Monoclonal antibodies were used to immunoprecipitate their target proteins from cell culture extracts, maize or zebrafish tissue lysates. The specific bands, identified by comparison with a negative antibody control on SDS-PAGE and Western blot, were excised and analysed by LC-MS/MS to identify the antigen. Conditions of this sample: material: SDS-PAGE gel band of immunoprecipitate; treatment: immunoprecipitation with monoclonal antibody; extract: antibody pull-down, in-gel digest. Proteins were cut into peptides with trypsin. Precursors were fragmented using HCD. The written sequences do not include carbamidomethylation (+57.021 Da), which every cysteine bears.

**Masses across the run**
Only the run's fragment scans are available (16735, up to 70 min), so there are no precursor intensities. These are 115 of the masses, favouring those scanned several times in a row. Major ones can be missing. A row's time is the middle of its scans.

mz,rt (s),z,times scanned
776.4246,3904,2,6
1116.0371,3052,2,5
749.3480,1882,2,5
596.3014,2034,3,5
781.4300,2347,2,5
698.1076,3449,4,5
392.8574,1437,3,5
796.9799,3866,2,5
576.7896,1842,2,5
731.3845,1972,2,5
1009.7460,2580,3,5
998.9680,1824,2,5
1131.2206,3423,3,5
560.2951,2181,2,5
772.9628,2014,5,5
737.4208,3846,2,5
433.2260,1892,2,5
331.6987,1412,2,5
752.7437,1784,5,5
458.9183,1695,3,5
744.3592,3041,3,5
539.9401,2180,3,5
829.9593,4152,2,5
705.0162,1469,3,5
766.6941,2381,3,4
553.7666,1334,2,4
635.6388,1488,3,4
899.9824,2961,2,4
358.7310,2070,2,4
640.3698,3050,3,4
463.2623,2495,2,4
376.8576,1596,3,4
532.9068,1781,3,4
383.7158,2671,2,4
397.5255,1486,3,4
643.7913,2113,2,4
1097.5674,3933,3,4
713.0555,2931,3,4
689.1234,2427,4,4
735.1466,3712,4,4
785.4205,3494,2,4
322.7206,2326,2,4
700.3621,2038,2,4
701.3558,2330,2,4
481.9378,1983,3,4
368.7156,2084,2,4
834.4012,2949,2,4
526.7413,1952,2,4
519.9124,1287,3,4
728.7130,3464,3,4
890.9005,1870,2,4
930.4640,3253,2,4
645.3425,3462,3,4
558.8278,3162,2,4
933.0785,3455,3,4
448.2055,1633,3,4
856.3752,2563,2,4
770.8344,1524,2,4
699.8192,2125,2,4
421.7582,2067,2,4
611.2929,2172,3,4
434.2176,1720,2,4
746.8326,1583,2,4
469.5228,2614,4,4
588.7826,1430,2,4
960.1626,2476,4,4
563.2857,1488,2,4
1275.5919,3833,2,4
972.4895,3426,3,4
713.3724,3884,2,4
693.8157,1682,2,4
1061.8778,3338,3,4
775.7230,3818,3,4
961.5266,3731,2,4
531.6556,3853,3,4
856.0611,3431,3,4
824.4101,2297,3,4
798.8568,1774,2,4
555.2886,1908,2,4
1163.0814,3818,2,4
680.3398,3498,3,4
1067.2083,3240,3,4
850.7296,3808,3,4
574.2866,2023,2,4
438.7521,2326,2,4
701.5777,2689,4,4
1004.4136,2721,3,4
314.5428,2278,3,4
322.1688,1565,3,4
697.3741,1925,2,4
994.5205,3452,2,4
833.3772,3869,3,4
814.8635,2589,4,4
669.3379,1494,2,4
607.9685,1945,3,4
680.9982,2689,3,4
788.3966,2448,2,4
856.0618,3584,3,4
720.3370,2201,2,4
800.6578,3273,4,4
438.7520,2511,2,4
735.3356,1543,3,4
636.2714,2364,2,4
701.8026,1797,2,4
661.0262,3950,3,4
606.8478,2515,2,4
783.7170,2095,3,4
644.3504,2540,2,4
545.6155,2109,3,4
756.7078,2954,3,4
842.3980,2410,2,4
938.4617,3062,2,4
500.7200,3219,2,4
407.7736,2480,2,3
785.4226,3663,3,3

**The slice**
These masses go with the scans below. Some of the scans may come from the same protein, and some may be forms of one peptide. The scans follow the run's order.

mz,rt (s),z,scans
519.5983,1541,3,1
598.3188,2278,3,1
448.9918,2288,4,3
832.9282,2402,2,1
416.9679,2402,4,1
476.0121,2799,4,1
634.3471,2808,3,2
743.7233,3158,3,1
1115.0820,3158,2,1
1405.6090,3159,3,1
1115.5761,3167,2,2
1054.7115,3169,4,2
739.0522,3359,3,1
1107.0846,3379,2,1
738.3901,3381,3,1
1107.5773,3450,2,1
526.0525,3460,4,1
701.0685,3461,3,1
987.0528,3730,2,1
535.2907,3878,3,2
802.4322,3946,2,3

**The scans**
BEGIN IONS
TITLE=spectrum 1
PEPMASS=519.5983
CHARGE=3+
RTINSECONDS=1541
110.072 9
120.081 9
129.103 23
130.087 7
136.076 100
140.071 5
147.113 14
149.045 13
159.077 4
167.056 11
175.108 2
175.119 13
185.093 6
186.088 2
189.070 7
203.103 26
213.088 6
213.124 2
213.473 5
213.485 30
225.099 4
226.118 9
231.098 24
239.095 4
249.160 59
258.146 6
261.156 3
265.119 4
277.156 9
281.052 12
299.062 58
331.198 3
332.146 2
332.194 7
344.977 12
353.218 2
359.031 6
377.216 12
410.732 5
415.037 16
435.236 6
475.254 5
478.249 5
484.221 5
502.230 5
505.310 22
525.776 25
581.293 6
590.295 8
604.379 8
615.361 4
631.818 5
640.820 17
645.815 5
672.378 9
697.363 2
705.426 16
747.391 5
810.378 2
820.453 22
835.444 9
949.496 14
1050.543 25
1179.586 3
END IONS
Possible peptides:
1) YLTETEDTVKTTR | high
Marked peaks: imm. Y at 136.076 | int(TT-CO) at 175.108 | y1 at 175.119 | int(TT-H2O) at 185.093 | int(TT) at 203.103 | int(TE-H2O) at 213.088 | int(TE) at 231.098 | a2 at 249.160 | b2 at 277.156 | int(KTT) at 331.198 | int(TET) at 332.146 | y6^2+ at 353.218 | y3 at 377.216 | y7^2+ at 410.732 | y8^2+ at 475.254 | y4 at 505.310 | y9^2+ at 525.776 | y10-H2O^2+ at 581.293 | y10^2+ at 590.295 | y5 at 604.379 | y11-H2O^2+ at 631.818 | y11^2+ at 640.820 | y12^2+ at 697.363 | y6 at 705.426 | y7 at 820.453 | y8 at 949.496 | y9 at 1050.543 | y10 at 1179.586

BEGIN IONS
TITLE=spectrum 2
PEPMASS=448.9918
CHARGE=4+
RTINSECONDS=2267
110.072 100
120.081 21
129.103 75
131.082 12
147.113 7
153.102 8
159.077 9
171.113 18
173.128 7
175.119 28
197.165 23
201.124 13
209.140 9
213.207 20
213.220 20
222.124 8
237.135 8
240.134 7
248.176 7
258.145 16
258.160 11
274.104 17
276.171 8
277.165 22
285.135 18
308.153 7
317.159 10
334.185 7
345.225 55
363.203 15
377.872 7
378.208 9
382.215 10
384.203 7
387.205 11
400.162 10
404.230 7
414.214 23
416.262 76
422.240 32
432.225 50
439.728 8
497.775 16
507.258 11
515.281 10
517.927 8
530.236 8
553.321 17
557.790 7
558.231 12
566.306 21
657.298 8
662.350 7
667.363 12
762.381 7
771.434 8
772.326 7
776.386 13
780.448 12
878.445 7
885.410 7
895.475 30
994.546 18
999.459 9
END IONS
Possible peptides:
1) KISADFHVDLNHAAVR | high
Marked peaks: imm. H at 110.072 | imm. F at 120.081 | int(SA-CO) at 131.082 | int(SA) at 159.077 | int(AV) at 171.113 | int(IS-CO) at 173.128 | y1 at 175.119 | int(IS) at 201.124 | int(HV-CO) at 209.140 | int(HV) at 237.135 | b5^2+ at 258.145 | int(SAD) at 274.104 | y5^2+ at 277.165 | int(FH) at 285.135 | y6^2+ at 334.185 | y3 at 345.225 | y10^3+ at 377.872 | y10^3+ M+1 at 378.208 | y7-NH3^2+ at 382.215 | int(FHV) at 384.203 | int(DFH) at 400.162 | b11^3+ at 414.214 | y4 at 416.262 | y8-NH3^2+ at 439.728 | y9^2+ at 497.775 | b9^2+ at 507.258 | b5 at 515.281 | y14^3+ at 517.927 | y5 at 553.321 | y10-NH3^2+ at 557.790 | y10^2+ at 566.306 | b6 at 662.350 | y6 at 667.363 | y14^2+ at 776.386 | y7 at 780.448 | y8-NH3 at 878.445 | y8 at 895.475 | y9 at 994.546

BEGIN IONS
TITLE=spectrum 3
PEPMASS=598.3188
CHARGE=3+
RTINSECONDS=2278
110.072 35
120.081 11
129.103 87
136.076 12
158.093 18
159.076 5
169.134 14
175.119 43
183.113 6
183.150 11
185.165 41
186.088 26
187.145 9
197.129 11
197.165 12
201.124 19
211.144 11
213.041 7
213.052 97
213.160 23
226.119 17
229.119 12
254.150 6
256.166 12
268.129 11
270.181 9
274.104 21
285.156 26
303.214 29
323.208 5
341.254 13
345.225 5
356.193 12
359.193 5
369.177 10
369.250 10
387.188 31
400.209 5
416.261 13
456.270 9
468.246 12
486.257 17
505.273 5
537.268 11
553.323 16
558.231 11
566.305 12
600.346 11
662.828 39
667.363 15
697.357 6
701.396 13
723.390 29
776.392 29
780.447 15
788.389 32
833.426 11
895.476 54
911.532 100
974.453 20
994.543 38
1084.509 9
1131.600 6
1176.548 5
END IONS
The same neutral mass as scan 2, at another charge and at about the same time. The peaks in common include that scan's y4, y5, y6, y7, y8, y9, y10^2+ and y14^2+.
Possible peptides:
1) KISADFHVDLNHAAVR | high
Marked peaks: imm. H at 110.072 | imm. F at 120.081 | y1-NH3 at 158.093 | y1 at 175.119 | int(SAD) at 274.104 | y3 at 345.225 | int(ISAD) at 387.188 | b7^2+ at 400.209 | y4 at 416.261 | y5 at 553.323 | y10^2+ at 566.305 | y6 at 667.363 | y12^2+ at 697.357 | y14^2+ at 776.392 | y7 at 780.447 | y8 at 895.476 | y9 at 994.543 | y10 at 1131.600

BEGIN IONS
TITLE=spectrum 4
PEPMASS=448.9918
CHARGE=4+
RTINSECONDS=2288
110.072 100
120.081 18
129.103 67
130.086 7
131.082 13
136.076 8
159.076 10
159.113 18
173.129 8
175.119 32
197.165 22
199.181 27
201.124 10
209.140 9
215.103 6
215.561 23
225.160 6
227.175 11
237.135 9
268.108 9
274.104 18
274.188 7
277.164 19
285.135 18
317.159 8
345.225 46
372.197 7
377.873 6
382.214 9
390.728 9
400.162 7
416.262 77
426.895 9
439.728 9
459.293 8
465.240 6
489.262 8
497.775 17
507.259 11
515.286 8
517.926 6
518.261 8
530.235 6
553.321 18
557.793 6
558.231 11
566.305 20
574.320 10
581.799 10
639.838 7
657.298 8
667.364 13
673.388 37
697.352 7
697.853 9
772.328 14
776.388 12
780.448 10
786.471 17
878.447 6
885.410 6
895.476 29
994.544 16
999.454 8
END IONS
The same precursor as scan 2 and at about the same time. The peaks in common include that scan's y7, y8, y9, y9^2+, y10^2+, y10^3+, y14^2+ and y14^3+.
Possible peptides:
1) KISADFHVDLNHAAVR | high
Marked peaks: imm. H at 110.072 | imm. F at 120.081 | int(SA-CO) at 131.082 | int(SA) at 159.076 | int(IS-CO) at 173.129 | y1 at 175.119 | int(IS) at 201.124 | int(HV-CO) at 209.140 | int(VD) at 215.103 | b2-NH3 at 225.160 | int(HV) at 237.135 | int(SAD) at 274.104 | y2 at 274.188 | y5^2+ at 277.164 | int(FH) at 285.135 | y3 at 345.225 | y10^3+ at 377.873 | y7-NH3^2+ at 382.214 | y7^2+ at 390.728 | int(DFH) at 400.162 | y4 at 416.262 | y11^3+ at 426.895 | y8-NH3^2+ at 439.728 | y12^3+ at 465.240 | y9-NH3^2+ at 489.262 | y9^2+ at 497.775 | b9^2+ at 507.259 | b5 at 515.286 | y14^3+ at 517.926 | y14^3+ M+1 at 518.261 | y5 at 553.321 | y10-NH3^2+ at 557.793 | y10^2+ at 566.305 | y11^2+ at 639.838 | y6 at 667.364 | y12^2+ at 697.352 | y12^2+ M+1 at 697.853 | y14^2+ at 776.388 | y7 at 780.448 | y8-NH3 at 878.447 | y8 at 895.476 | y9 at 994.544

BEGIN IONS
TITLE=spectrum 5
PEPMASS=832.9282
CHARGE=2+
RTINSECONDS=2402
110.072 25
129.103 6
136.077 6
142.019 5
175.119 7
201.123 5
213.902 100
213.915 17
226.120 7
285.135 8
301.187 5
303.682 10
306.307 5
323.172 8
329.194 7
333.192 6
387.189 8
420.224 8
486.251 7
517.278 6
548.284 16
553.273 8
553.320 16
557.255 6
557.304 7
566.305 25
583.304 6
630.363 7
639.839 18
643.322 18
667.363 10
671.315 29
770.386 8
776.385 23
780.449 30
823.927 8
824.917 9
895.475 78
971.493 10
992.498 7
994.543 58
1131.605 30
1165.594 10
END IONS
Against scan 3, the neutral mass is about 128.09 Da lighter. Shared peaks include scan 3's y5, y6, y7, y8, y9, y10, y10^2+ and y14^2+.
Possible peptides:
1) ISADFHVDLNHAAVR | high
Marked peaks: imm. H at 110.072 | y1 at 175.119 | b2 at 201.123 | int(FH) at 285.135 | b4 at 387.189 | y5 at 553.320 | y10-H2O^2+ at 557.304 | y10^2+ at 566.305 | y11^2+ at 639.839 | a6 at 643.322 | y6 at 667.363 | b6 at 671.315 | b7 at 770.386 | y14^2+ at 776.385 | y7 at 780.449 | precursor-H2O^2+ at 823.927 | y8 at 895.475 | y9 at 994.543 | y10 at 1131.605

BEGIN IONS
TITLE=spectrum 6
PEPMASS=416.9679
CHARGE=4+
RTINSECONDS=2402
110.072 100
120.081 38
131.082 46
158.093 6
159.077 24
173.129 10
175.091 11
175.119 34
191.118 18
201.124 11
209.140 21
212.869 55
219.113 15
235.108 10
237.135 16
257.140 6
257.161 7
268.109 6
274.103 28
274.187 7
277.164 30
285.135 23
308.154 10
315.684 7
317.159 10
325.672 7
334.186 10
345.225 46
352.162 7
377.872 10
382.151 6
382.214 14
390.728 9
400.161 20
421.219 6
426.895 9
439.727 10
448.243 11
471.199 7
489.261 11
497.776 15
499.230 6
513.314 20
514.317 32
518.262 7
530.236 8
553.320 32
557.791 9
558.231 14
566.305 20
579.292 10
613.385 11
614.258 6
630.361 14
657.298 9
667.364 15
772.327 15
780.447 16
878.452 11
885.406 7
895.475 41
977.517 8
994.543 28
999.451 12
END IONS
The same neutral mass as scan 5, at another charge and at about the same time. Shared peaks include that scan's b2, y1, y5, y6, y7, y8, y9 and y10^2+.
Possible peptides:
1) ISADFHVDLNHAAVR | high
Marked peaks: imm. H at 110.072 | imm. F at 120.081 | int(SA-CO) at 131.082 | y1-NH3 at 158.093 | int(SA) at 159.077 | a2 at 173.129 | y1 at 175.119 | b2 at 201.124 | int(HV-CO) at 209.140 | int(HV) at 237.135 | int(FH-CO) at 257.140 | y2-NH3 at 257.161 | int(SAD) at 274.103 | y2 at 274.187 | y5^2+ at 277.164 | int(FH) at 285.135 | y6-NH3^2+ at 325.672 | y6^2+ at 334.186 | y3 at 345.225 | int(HVD) at 352.162 | y10^3+ at 377.872 | y7-NH3^2+ at 382.214 | y7^2+ at 390.728 | int(DFH) at 400.161 | y11^3+ at 426.895 | y8-NH3^2+ at 439.727 | y8^2+ at 448.243 | int(ADFH) at 471.199 | y9-NH3^2+ at 489.261 | y9^2+ at 497.776 | int(DFHV) at 499.230 | y5 at 553.320 | y10-NH3^2+ at 557.791 | y10^2+ at 566.305 | y6 at 667.364 | y7 at 780.447 | y8-NH3 at 878.452 | b8 at 885.406 | y8 at 895.475 | y9-NH3 at 977.517 | y9 at 994.543

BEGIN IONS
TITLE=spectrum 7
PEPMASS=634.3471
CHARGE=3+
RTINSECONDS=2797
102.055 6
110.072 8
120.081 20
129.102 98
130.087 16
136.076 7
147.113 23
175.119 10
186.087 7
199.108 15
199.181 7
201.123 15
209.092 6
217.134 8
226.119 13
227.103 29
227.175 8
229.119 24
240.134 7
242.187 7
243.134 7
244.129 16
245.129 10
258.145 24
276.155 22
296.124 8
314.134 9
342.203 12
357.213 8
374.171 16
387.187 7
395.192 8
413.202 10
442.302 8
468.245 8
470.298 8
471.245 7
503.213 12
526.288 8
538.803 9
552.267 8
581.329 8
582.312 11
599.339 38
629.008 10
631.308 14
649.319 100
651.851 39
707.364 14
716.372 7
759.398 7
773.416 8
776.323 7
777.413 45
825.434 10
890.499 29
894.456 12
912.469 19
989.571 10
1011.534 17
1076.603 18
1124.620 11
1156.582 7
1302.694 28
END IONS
Possible peptides:
1) KDLLEPESVIKPFEEK | high
Marked peaks: imm. E at 102.055 | imm. F at 120.081 | y1-H2O at 129.102 | y1-NH3 at 130.087 | y1 at 147.113 | int(LL-CO) at 199.181 | int(DL-CO) at 201.123 | int(PF-CO) at 217.134 | b2-H2O at 226.119 | b2-NH3 at 227.103 | int(LL) at 227.175 | int(DL) at 229.119 | int(IK) at 242.187 | int(LE) at 243.134 | b2 at 244.129 | int(PF) at 245.129 | y2-H2O at 258.145 | y2 at 276.155 | int(PES-H2O) at 296.124 | int(PES) at 314.134 | int(DLL) at 342.203 | b3 at 357.213 | int(PFE) at 374.171 | y3-H2O at 387.187 | int(PESV) at 413.202 | a4 at 442.302 | b4 at 470.298 | int(DLLE) at 471.245 | int(PFEE) at 503.213 | int(PESVI) at 526.288 | y9^2+ at 538.803 | y4 at 552.267 | b5-H2O at 581.329 | b5-NH3 at 582.312 | b5 at 599.339 | y5-H2O at 631.308 | y5 at 649.319 | y11^2+ at 651.851 | y12-H2O^2+ at 707.364 | y12^2+ at 716.372 | y6-H2O at 759.398 | y6 at 777.413 | b7 at 825.434 | y7 at 890.499 | b8-H2O at 894.456 | b8 at 912.469 | y8 at 989.571 | b9 at 1011.534 | y9 at 1076.603 | b10 at 1124.620 | y11 at 1302.694

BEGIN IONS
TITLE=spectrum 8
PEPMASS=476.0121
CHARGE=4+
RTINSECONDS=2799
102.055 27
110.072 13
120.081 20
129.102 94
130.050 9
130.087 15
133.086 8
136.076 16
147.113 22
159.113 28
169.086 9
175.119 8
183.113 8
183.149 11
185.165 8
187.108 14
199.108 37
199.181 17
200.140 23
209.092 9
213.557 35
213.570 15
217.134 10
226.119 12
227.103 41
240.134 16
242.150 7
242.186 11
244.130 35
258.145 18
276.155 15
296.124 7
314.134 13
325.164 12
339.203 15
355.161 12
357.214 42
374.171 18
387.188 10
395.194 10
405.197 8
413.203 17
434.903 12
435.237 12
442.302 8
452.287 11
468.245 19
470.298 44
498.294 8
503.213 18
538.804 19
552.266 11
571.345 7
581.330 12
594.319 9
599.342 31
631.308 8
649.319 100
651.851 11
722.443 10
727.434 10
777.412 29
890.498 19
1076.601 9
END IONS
Same neutral mass as scan 7, at another charge and at about the same time. The peaks in common include scan 7's y2, y4, y5, y6, y7, y9, y9^2+ and y11^2+.
Possible peptides:
1) KDLLEPESVIKPFEEK | high
Marked peaks: imm. E at 102.055 | imm. F at 120.081 | y1-H2O at 129.102 | y1-NH3 at 130.087 | y1 at 147.113 | int(SV-CO) at 159.113 | int(SV) at 187.108 | b2-H2O at 226.119 | b2-NH3 at 227.103 | int(IK) at 242.186 | b2 at 244.130 | y2-H2O at 258.145 | y2 at 276.155 | int(PES-H2O) at 296.124 | int(PES) at 314.134 | y5^2+ at 325.164 | b3-H2O at 339.203 | b3 at 357.214 | int(PFE) at 374.171 | y3-H2O at 387.188 | y3 at 405.197 | int(PESV) at 413.203 | y11^3+ at 434.903 | y11^3+ M+1 at 435.237 | a4 at 442.302 | b4-H2O at 452.287 | b4 at 470.298 | int(PFEE) at 503.213 | y9^2+ at 538.804 | y4 at 552.266 | a5 at 571.345 | b5-H2O at 581.330 | y10-H2O^2+ at 594.319 | b5 at 599.342 | y5-H2O at 631.308 | y5 at 649.319 | y11^2+ at 651.851 | y6 at 777.412 | y7 at 890.498 | y9 at 1076.601

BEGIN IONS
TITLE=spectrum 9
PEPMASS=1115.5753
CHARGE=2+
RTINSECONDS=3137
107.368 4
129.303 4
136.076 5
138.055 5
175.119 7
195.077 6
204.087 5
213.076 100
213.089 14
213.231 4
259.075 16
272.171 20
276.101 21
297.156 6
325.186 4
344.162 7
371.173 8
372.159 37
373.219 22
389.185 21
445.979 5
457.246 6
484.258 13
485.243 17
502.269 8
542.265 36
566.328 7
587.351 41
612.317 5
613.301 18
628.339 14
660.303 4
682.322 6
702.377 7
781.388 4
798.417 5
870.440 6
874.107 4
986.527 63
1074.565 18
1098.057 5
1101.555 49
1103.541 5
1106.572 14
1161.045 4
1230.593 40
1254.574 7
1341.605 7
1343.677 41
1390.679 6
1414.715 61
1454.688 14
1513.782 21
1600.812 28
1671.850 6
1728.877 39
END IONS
Possible peptides:
1) QM[+15.9949]LLGASVALEN[+0.9840]GNIDTITPR | high
Marked peaks: y1 at 175.119 | b2-NH3 at 259.075 | y2 at 272.171 | b2 at 276.101 | b3-CH4SO at 325.186 | b3-H2O at 371.173 | b3-NH3 at 372.159 | y3 at 373.219 | b3 at 389.185 | b4-H2O at 484.258 | b4-NH3 at 485.243 | b4 at 502.269 | b5-NH3 at 542.265 | b6-CH4SO at 566.328 | y5 at 587.351 | b6-H2O at 612.317 | b6-NH3 at 613.301 | y6 at 702.377 | b8-H2O at 798.417 | b9-NH3 at 870.440 | y9 at 986.527 | y10 at 1101.555 | precursor-H2O^2+ at 1106.572 | y11 at 1230.593 | y12 at 1343.677 | y13 at 1414.715 | y14 at 1513.782 | y15 at 1600.812 | y16 at 1671.850 | y17 at 1728.877

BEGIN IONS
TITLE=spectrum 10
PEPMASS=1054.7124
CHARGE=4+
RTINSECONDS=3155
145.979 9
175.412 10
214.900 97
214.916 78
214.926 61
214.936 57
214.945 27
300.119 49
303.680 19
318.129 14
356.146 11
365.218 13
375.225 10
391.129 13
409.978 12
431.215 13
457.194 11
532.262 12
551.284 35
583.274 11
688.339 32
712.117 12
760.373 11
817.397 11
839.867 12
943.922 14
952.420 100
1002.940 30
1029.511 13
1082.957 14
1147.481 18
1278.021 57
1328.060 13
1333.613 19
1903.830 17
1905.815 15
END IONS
Possible peptides:
1) STELTDLGLDSLDNSVTCECTPEETDSSENNLHADFAK as its M+1 isotope | fairly high
Marked peaks: b3-H2O at 300.119 | b3 at 318.129 | int(PEE) at 356.146 | y3 at 365.218 | int(TCE) at 391.129 | b4 at 431.215 | int(TPEE) at 457.194 | b5 at 532.262 | y5 at 551.284 | y6 at 688.339 | b7 at 760.373 | b8 at 817.397 | y17^2+ at 952.420 | y18^2+ at 1002.940 | y9 at 1029.511 | y19^2+ at 1082.957 | y20^2+ at 1147.481 | y22^2+ at 1278.021 | y17 at 1903.830

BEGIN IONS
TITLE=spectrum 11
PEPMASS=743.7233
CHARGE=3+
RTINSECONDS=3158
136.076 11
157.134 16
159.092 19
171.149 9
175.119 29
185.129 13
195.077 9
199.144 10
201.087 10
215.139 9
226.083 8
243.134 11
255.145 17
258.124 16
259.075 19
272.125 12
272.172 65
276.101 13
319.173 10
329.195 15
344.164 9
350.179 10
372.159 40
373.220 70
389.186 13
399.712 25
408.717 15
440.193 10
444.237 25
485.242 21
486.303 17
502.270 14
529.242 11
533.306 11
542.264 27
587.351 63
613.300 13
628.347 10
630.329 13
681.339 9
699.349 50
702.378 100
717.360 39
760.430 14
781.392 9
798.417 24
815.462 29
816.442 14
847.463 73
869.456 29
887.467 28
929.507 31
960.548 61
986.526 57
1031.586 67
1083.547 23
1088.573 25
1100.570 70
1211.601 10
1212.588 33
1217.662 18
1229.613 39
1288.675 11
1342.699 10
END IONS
Against scan 9, the neutral mass is about 0.99 Da lighter. The peaks in common include that scan's b3, b4, y1, y2, y3, y5, y6 and y9. Shifted by that mass: scan 9's y10 to 1100.570, y11 to 1229.613, y12 to 1342.699.
Possible peptides:
1) QM[+15.9949]LLGASVALENGNIDTITPR | high
Marked peaks: int(AL-CO) at 157.134 | y1 at 175.119 | int(AL) at 185.129 | int(TI) at 215.139 | int(LE) at 243.134 | y2-NH3 at 255.145 | b2-NH3 at 259.075 | y2 at 272.172 | b2 at 276.101 | b3-NH3 at 372.159 | y3 at 373.220 | b3 at 389.186 | b4-NH3 at 485.242 | y4 at 486.303 | b4 at 502.270 | b5-NH3 at 542.264 | y5 at 587.351 | b6-NH3 at 613.300 | b6 at 630.329 | b7-H2O at 699.349 | y6 at 702.378 | b7 at 717.360 | b8-H2O at 798.417 | y7 at 815.462 | b9-H2O at 869.456 | b9 at 887.467 | y8 at 929.507 | y9 at 986.526 | y10-NH3 at 1083.547 | y10 at 1100.570 | y11-H2O at 1211.601 | y11-NH3 at 1212.588 | y11 at 1229.613 | y12 at 1342.699

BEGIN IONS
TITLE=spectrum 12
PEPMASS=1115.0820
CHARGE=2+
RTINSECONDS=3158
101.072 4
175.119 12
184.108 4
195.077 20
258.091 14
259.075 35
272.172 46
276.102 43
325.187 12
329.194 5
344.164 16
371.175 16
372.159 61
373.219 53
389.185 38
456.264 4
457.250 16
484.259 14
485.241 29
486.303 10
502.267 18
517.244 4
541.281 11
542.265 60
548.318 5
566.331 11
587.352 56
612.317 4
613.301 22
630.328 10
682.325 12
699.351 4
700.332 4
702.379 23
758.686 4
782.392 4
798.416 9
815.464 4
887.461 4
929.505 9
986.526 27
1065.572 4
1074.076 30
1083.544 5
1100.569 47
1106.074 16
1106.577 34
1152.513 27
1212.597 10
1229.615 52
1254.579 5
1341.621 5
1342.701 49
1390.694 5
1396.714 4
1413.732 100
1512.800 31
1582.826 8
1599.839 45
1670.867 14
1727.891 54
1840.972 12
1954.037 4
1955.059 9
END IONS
Same neutral mass as scan 11, at another charge and at about the same time. Recurring here: that scan's y5, y6, y7, y8, y9, y10, y11 and y12.
Possible peptides:
1) QM[+15.9949]LLGASVALENGNIDTITPR | high
Marked peaks: a1 at 101.072 | y1 at 175.119 | b2-H2O at 258.091 | b2-NH3 at 259.075 | y2 at 272.172 | b2 at 276.102 | b3-CH4SO at 325.187 | b3-H2O at 371.175 | b3-NH3 at 372.159 | y3 at 373.219 | b3 at 389.185 | b4-H2O at 484.259 | b4-NH3 at 485.241 | y4 at 486.303 | b4 at 502.267 | b5-H2O at 541.281 | b5-NH3 at 542.265 | b6-CH4SO at 566.331 | y5 at 587.352 | b6-H2O at 612.317 | b6-NH3 at 613.301 | b6 at 630.328 | b7-H2O at 699.351 | b7-NH3 at 700.332 | y6 at 702.379 | b8-H2O at 798.416 | y7 at 815.464 | b9 at 887.461 | y8 at 929.505 | y9 at 986.526 | y10-NH3 at 1083.544 | y10 at 1100.569 | precursor-H2O^2+ at 1106.074 | precursor-NH3^2+ at 1106.577 | y11 at 1229.615 | y12 at 1342.701 | y13 at 1413.732 | y14 at 1512.800 | y15 at 1599.839 | y16 at 1670.867 | y17 at 1727.891 | y18 at 1840.972

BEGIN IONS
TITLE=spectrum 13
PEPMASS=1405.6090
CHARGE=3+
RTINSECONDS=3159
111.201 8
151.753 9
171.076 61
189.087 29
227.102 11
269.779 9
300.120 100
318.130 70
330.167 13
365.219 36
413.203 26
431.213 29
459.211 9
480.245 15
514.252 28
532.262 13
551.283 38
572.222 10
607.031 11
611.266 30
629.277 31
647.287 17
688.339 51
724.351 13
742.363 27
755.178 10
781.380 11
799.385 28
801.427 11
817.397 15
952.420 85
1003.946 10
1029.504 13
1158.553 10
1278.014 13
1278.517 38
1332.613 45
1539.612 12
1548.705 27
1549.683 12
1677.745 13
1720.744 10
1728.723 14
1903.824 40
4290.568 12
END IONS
Possible peptides:
1) STELTDLGLDSLDNSVTCECTPEETDSSENNLHADFAK | fairly high
Marked peaks: b2-H2O at 171.076 | b2 at 189.087 | int(PE) at 227.102 | b3-H2O at 300.120 | b3 at 318.130 | int(LTD) at 330.167 | y3 at 365.219 | b4-H2O at 413.203 | b4 at 431.213 | int(ELTD) at 459.211 | y4 at 480.245 | b5-H2O at 514.252 | b5 at 532.262 | y5 at 551.283 | int(PEETD) at 572.222 | b6-H2O at 629.277 | b6 at 647.287 | y6 at 688.339 | b7-H2O at 742.363 | b8-H2O at 799.385 | y7 at 801.427 | b8 at 817.397 | y17^2+ at 952.420 | y9 at 1029.504 | y10 at 1158.553 | y22^2+ at 1278.014 | y12 at 1332.613 | y14 at 1548.705 | y15 at 1677.745 | y17 at 1903.824

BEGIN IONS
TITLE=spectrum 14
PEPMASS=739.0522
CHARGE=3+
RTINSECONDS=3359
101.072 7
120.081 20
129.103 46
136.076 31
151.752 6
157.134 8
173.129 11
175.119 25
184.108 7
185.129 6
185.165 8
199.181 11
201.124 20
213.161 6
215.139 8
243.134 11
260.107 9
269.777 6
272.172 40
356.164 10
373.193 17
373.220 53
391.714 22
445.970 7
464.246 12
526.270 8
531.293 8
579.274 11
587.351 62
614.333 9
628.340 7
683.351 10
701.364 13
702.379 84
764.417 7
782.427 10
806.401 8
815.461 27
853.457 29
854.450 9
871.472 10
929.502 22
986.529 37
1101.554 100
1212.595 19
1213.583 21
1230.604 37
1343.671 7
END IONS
Possible peptides:
1) QMLLGASVALEN[+0.9840]GNIDTITPR as its M+1 isotope | fairly high
Marked peaks: a1 at 101.072 | int(AL-CO) at 157.134 | y1 at 175.119 | int(AL) at 185.129 | int(TI) at 215.139 | int(LE) at 243.134 | b2 at 260.107 | y2 at 272.172 | b3-NH3 at 356.164 | b3 at 373.193 | y3 at 373.220 | b5-NH3 at 526.270 | y5 at 587.351 | b6 at 614.333 | b7-H2O at 683.351 | b7 at 701.364 | y6 at 702.379 | b8-H2O at 782.427 | y7 at 815.461 | b9-H2O at 853.457 | b9-NH3 at 854.450 | b9 at 871.472 | y8 at 929.502 | y9 at 986.529 | y10 at 1101.554 | y11-H2O at 1212.595 | y11 at 1230.604 | y12 at 1343.671

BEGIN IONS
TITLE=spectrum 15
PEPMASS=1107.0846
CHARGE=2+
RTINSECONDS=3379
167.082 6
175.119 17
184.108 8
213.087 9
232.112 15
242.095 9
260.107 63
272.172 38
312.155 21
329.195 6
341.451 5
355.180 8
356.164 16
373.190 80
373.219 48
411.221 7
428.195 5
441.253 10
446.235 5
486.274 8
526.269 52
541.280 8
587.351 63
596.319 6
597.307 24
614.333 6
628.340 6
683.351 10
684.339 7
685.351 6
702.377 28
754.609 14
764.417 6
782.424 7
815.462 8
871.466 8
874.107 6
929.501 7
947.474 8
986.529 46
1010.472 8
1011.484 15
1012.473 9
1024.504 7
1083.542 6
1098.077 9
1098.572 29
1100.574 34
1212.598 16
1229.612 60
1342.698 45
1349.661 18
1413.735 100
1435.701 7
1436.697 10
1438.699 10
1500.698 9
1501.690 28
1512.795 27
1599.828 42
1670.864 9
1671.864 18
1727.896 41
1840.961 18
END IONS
Against scan 11, the neutral mass is about 15.99 Da lighter. Shared peaks include scan 11's y5, y6, y7, y8, y9, y10, y11 and y12. Moved by the same mass: scan 11's b2 to 260.107, b3 to 373.190, b4 to 486.274, b6 to 614.333, b9 to 871.466.
Possible peptides:
1) QMLLGASVALENGNIDTITPR | high
Marked peaks: y1 at 175.119 | a2 at 232.112 | b2-H2O at 242.095 | b2 at 260.107 | y2 at 272.172 | b3-H2O at 355.180 | b3-NH3 at 356.164 | b3 at 373.190 | y3 at 373.219 | b4 at 486.274 | b5-NH3 at 526.269 | y5 at 587.351 | b6-H2O at 596.319 | b6-NH3 at 597.307 | b6 at 614.333 | b7-H2O at 683.351 | b7-NH3 at 684.339 | y6-NH3 at 685.351 | y6 at 702.377 | b8-H2O at 782.424 | y7 at 815.462 | b9 at 871.466 | y8 at 929.501 | y9 at 986.529 | y10-NH3 at 1083.542 | precursor-H2O^2+ at 1098.077 | precursor-NH3^2+ at 1098.572 | y10 at 1100.574 | y11 at 1229.612 | y12 at 1342.698 | y13 at 1413.735 | y14 at 1512.795 | y15 at 1599.828 | y16 at 1670.864 | b18 at 1840.961

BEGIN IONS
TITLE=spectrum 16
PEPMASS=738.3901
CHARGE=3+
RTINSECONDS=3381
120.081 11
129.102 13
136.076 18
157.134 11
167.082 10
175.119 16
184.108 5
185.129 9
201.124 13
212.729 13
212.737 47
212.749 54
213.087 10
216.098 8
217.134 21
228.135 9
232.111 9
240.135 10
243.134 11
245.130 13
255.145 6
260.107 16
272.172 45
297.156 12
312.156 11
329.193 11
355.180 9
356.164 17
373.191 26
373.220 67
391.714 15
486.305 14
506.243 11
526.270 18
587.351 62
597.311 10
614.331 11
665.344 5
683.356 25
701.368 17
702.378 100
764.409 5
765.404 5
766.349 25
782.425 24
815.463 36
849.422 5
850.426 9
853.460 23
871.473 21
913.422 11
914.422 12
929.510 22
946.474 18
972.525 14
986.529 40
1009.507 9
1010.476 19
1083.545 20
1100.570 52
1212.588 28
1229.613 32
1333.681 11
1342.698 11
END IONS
The same neutral mass as scan 15, in a different charge state and at about the same time. Shared peaks include that scan's y5, y6, y7, y8, y9, y10, y11 and y12.
Possible peptides:
1) QMLLGASVALENGNIDTITPR | high
Marked peaks: int(AL-CO) at 157.134 | y1 at 175.119 | int(AL) at 185.129 | int(GAS) at 216.098 | int(NI) at 228.135 | a2 at 232.111 | int(LE) at 243.134 | y2-NH3 at 255.145 | b2 at 260.107 | y2 at 272.172 | b3-H2O at 355.180 | b3-NH3 at 356.164 | b3 at 373.191 | y3 at 373.220 | y4 at 486.305 | b5-NH3 at 526.270 | y5 at 587.351 | b6-NH3 at 597.311 | b6 at 614.331 | b7-H2O at 683.356 | b7 at 701.368 | y6 at 702.378 | b8-H2O at 782.425 | y7 at 815.463 | b9-H2O at 853.460 | b9 at 871.473 | y8 at 929.510 | y9 at 986.529 | y10-NH3 at 1083.545 | y10 at 1100.570 | y11-NH3 at 1212.588 | y11 at 1229.613 | y12 at 1342.698

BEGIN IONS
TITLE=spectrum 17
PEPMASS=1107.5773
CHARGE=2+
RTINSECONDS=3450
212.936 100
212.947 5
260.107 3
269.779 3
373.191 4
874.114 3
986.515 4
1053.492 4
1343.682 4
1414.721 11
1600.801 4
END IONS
Against scan 15, this peptide measures about 0.99 Da heavier. Shared peaks include scan 15's b2 and b3. Moved by the same mass: scan 15's y12 to 1343.682, y13 to 1414.721.
Possible peptides:
1) QMLLGASVALEN[+0.9840]GNIDTITPR | fairly high
Marked peaks: b2 at 260.107 | b3 at 373.191 | y12 at 1343.682 | y13 at 1414.721

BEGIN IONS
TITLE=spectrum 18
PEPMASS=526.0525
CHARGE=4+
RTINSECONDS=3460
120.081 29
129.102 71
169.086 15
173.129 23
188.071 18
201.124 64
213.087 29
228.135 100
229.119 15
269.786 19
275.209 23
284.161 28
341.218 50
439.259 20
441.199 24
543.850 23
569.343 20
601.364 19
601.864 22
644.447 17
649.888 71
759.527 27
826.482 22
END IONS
Possible peptides:
1) LNLFSLDPDIDTLKLQKK | fairly high
Marked peaks: imm. F at 120.081 | y1-H2O at 129.102 | int(SL-CO) at 173.129 | int(SL) at 201.124 | int(DP) at 213.087 | b2 at 228.135 | int(LD) at 229.119 | y2 at 275.209 | b3 at 341.218 | int(LDPD) at 441.199 | y9^2+ at 543.850 | y10^2+ at 601.364 | y10^2+ M+1 at 601.864 | y5 at 644.447 | y11^2+ at 649.888

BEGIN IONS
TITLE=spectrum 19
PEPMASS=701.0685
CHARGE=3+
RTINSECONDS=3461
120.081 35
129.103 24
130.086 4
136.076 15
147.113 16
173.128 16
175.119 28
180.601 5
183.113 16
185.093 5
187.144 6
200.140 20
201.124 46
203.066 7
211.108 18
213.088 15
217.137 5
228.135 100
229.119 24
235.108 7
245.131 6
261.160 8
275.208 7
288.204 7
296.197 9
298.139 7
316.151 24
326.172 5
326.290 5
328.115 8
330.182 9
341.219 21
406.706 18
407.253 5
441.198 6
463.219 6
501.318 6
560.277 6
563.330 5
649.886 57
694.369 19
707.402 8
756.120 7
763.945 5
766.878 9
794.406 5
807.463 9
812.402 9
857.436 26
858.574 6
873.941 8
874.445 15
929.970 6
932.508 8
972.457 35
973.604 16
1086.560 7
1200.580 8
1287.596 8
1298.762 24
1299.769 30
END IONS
Same neutral mass as scan 18, in a different charge state and at about the same time. Shared peaks include scan 18's b2, b3, y2 and y11^2+.
Possible peptides:
1) LNLFSLDPDIDTLKLQKK | high
Marked peaks: imm. F at 120.081 | y1-H2O at 129.103 | y1-NH3 at 130.086 | y1 at 147.113 | a2 at 200.140 | b2-NH3 at 211.108 | b2 at 228.135 | y2 at 275.208 | int(SLD-H2O) at 298.139 | int(SLD) at 316.151 | int(LDP) at 326.172 | int(DPD) at 328.115 | b3 at 341.219 | int(LDPD) at 441.198 | int(FSLD) at 463.219 | y11^2+ at 649.886 | y12^2+ at 707.402 | y13^2+ at 763.945 | y14^2+ at 807.463 | y7 at 858.574 | y8 at 973.604 | y11 at 1298.762 | y11 M+1 at 1299.769

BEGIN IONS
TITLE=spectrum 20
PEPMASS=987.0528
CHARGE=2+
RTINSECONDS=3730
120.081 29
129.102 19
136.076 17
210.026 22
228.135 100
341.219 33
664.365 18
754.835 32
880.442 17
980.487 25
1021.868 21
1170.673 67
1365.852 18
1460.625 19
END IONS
Compared with scan 19, the neutral mass is about 128.09 Da lighter. The peaks in common include scan 19's b2 and b3. Moved by the same mass: that scan's y11 to 1170.673 (y10 here).
Possible peptides:
1) LNLFSLDPDIDTLKLQK | low
Marked peaks: imm. F at 120.081 | y1-H2O at 129.102 | b2 at 228.135 | b3 at 341.219 | y10 at 1170.673

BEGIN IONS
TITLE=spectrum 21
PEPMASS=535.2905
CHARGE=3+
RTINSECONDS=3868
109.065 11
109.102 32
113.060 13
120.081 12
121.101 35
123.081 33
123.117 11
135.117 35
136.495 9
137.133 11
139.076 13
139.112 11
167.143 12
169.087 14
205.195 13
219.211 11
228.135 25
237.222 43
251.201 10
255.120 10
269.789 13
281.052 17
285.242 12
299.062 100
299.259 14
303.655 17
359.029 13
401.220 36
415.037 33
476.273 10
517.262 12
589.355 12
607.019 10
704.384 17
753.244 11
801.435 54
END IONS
Relative to scan 19, the neutral mass is about 497.33 Da lighter. The peaks in common include that scan's b2. Moved by the same mass, divided by the ion's charge: that scan's y8 to 476.273 (y4 here), y11 to 801.435 (y7 here), y11^2+ to 401.220 (y7^2+ here).
Possible peptides:
1) LNLFSLDPDIDTLK | fairly high
Marked peaks: imm. F at 120.081 | b2 at 228.135 | y7^2+ at 401.220 | y4 at 476.273 | y5 at 589.355 | y6 at 704.384 | y7 at 801.435

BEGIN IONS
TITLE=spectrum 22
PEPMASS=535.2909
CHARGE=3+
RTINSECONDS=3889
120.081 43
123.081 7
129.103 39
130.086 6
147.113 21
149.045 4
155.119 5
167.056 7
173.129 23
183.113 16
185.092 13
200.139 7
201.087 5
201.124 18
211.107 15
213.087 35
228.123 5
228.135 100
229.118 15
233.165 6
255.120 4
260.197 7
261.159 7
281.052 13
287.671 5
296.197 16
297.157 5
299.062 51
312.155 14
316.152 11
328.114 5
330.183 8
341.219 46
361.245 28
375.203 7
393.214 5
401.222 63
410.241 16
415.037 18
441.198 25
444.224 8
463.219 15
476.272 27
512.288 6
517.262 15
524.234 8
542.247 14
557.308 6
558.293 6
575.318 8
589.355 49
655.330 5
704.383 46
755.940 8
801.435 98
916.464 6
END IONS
Same precursor as scan 21 and at about the same time. Recurring here: that scan's b2, y4, y5, y6, y7 and y7^2+.
Possible peptides:
1) LNLFSLDPDIDTLK | high
Marked peaks: imm. F at 120.081 | y1-H2O at 129.103 | y1-NH3 at 130.086 | y1 at 147.113 | int(SL-CO) at 173.129 | int(SL-H2O) at 183.113 | int(DP-CO) at 185.092 | a2 at 200.139 | int(SL) at 201.124 | b2-NH3 at 211.107 | int(DP) at 213.087 | b2 at 228.135 | int(LD) at 229.118 | int(LF-CO) at 233.165 | y2 at 260.197 | int(LF) at 261.159 | int(SLD) at 316.152 | int(DPD) at 328.114 | b3 at 341.219 | y3 at 361.245 | int(NLF) at 375.203 | y7^2+ at 401.222 | int(LDPD) at 441.198 | int(FSLD) at 463.219 | y4 at 476.272 | int(PDIDT) at 542.247 | b5-H2O at 557.308 | b5-NH3 at 558.293 | b5 at 575.318 | y5 at 589.355 | int(PDIDTL) at 655.330 | y6 at 704.383 | y7 at 801.435 | y8 at 916.464

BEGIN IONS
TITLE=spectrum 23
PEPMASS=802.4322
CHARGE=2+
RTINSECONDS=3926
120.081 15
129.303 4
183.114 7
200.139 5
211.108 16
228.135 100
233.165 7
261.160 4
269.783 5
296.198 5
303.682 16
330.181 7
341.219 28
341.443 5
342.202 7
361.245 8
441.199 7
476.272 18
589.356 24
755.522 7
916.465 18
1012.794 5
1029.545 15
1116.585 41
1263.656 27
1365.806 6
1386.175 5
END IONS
Same neutral mass as scan 21, in a different charge state. Recurring here: scan 21's b2, y4 and y5.
Possible peptides:
1) LNLFSLDPDIDTLK | high
Marked peaks: imm. F at 120.081 | a2 at 200.139 | b2-NH3 at 211.108 | b2 at 228.135 | int(LF-CO) at 233.165 | int(LF) at 261.160 | b3 at 341.219 | y3 at 361.245 | int(LDPD) at 441.199 | y4 at 476.272 | y5 at 589.356 | y8 at 916.465 | y9 at 1029.545 | y10 at 1116.585 | y11 at 1263.656

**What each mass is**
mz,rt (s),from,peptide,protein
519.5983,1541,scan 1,YLTETEDTVKTTR,DOCK10
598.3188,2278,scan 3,KISADFHVDLNHAAVR,DOCK10
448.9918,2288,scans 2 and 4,KISADFHVDLNHAAVR,DOCK10
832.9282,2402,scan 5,ISADFHVDLNHAAVR,DOCK10
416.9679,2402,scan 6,ISADFHVDLNHAAVR,DOCK10
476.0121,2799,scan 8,KDLLEPESVIKPFEEK,DOCK10
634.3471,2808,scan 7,KDLLEPESVIKPFEEK,DOCK10
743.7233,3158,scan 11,QM[+15.9949]LLGASVALENGNIDTITPR,DOCK10
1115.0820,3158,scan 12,QM[+15.9949]LLGASVALENGNIDTITPR,DOCK10
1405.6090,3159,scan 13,STELTDLGLDSLDNSVTCECTPEETDSSENNLHADFAK,DOCK10
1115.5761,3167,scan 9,QM[+15.9949]LLGASVALEN[+0.9840]GNIDTITPR,DOCK10
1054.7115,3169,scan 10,STELTDLGLDSLDNSVTCECTPEETDSSENNLHADFAK as its M+1 isotope,DOCK10
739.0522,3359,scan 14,QMLLGASVALEN[+0.9840]GNIDTITPR as its M+1 isotope,DOCK10
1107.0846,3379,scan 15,QMLLGASVALENGNIDTITPR,DOCK10
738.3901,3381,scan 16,QMLLGASVALENGNIDTITPR,DOCK10
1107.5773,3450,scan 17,QMLLGASVALEN[+0.9840]GNIDTITPR,DOCK10
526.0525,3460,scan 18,LNLFSLDPDIDTLKLQKK,DOCK10
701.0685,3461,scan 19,LNLFSLDPDIDTLKLQKK,DOCK10
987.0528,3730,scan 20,LNLFSLDPDIDTLKLQK (uncertain),"DOCK10, if the peptide is right"
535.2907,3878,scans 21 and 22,LNLFSLDPDIDTLK,DOCK10
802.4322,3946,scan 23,LNLFSLDPDIDTLK,DOCK10

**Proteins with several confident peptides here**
- Scans 1, 2, 3, 4, 5, 6, 7, 8, 9, 10, 11, 12, 13, 14, 15, 16, 17, 18, 19, 21, 22 and 23: 8 peptides of Dedicator of cytokinesis protein 10 (DOCK10, Q96BY6, Homo sapiens). These scans cover residues 302-352, 357-389 and 437-473 of its 2186 residues. Scan 20 may belong here too.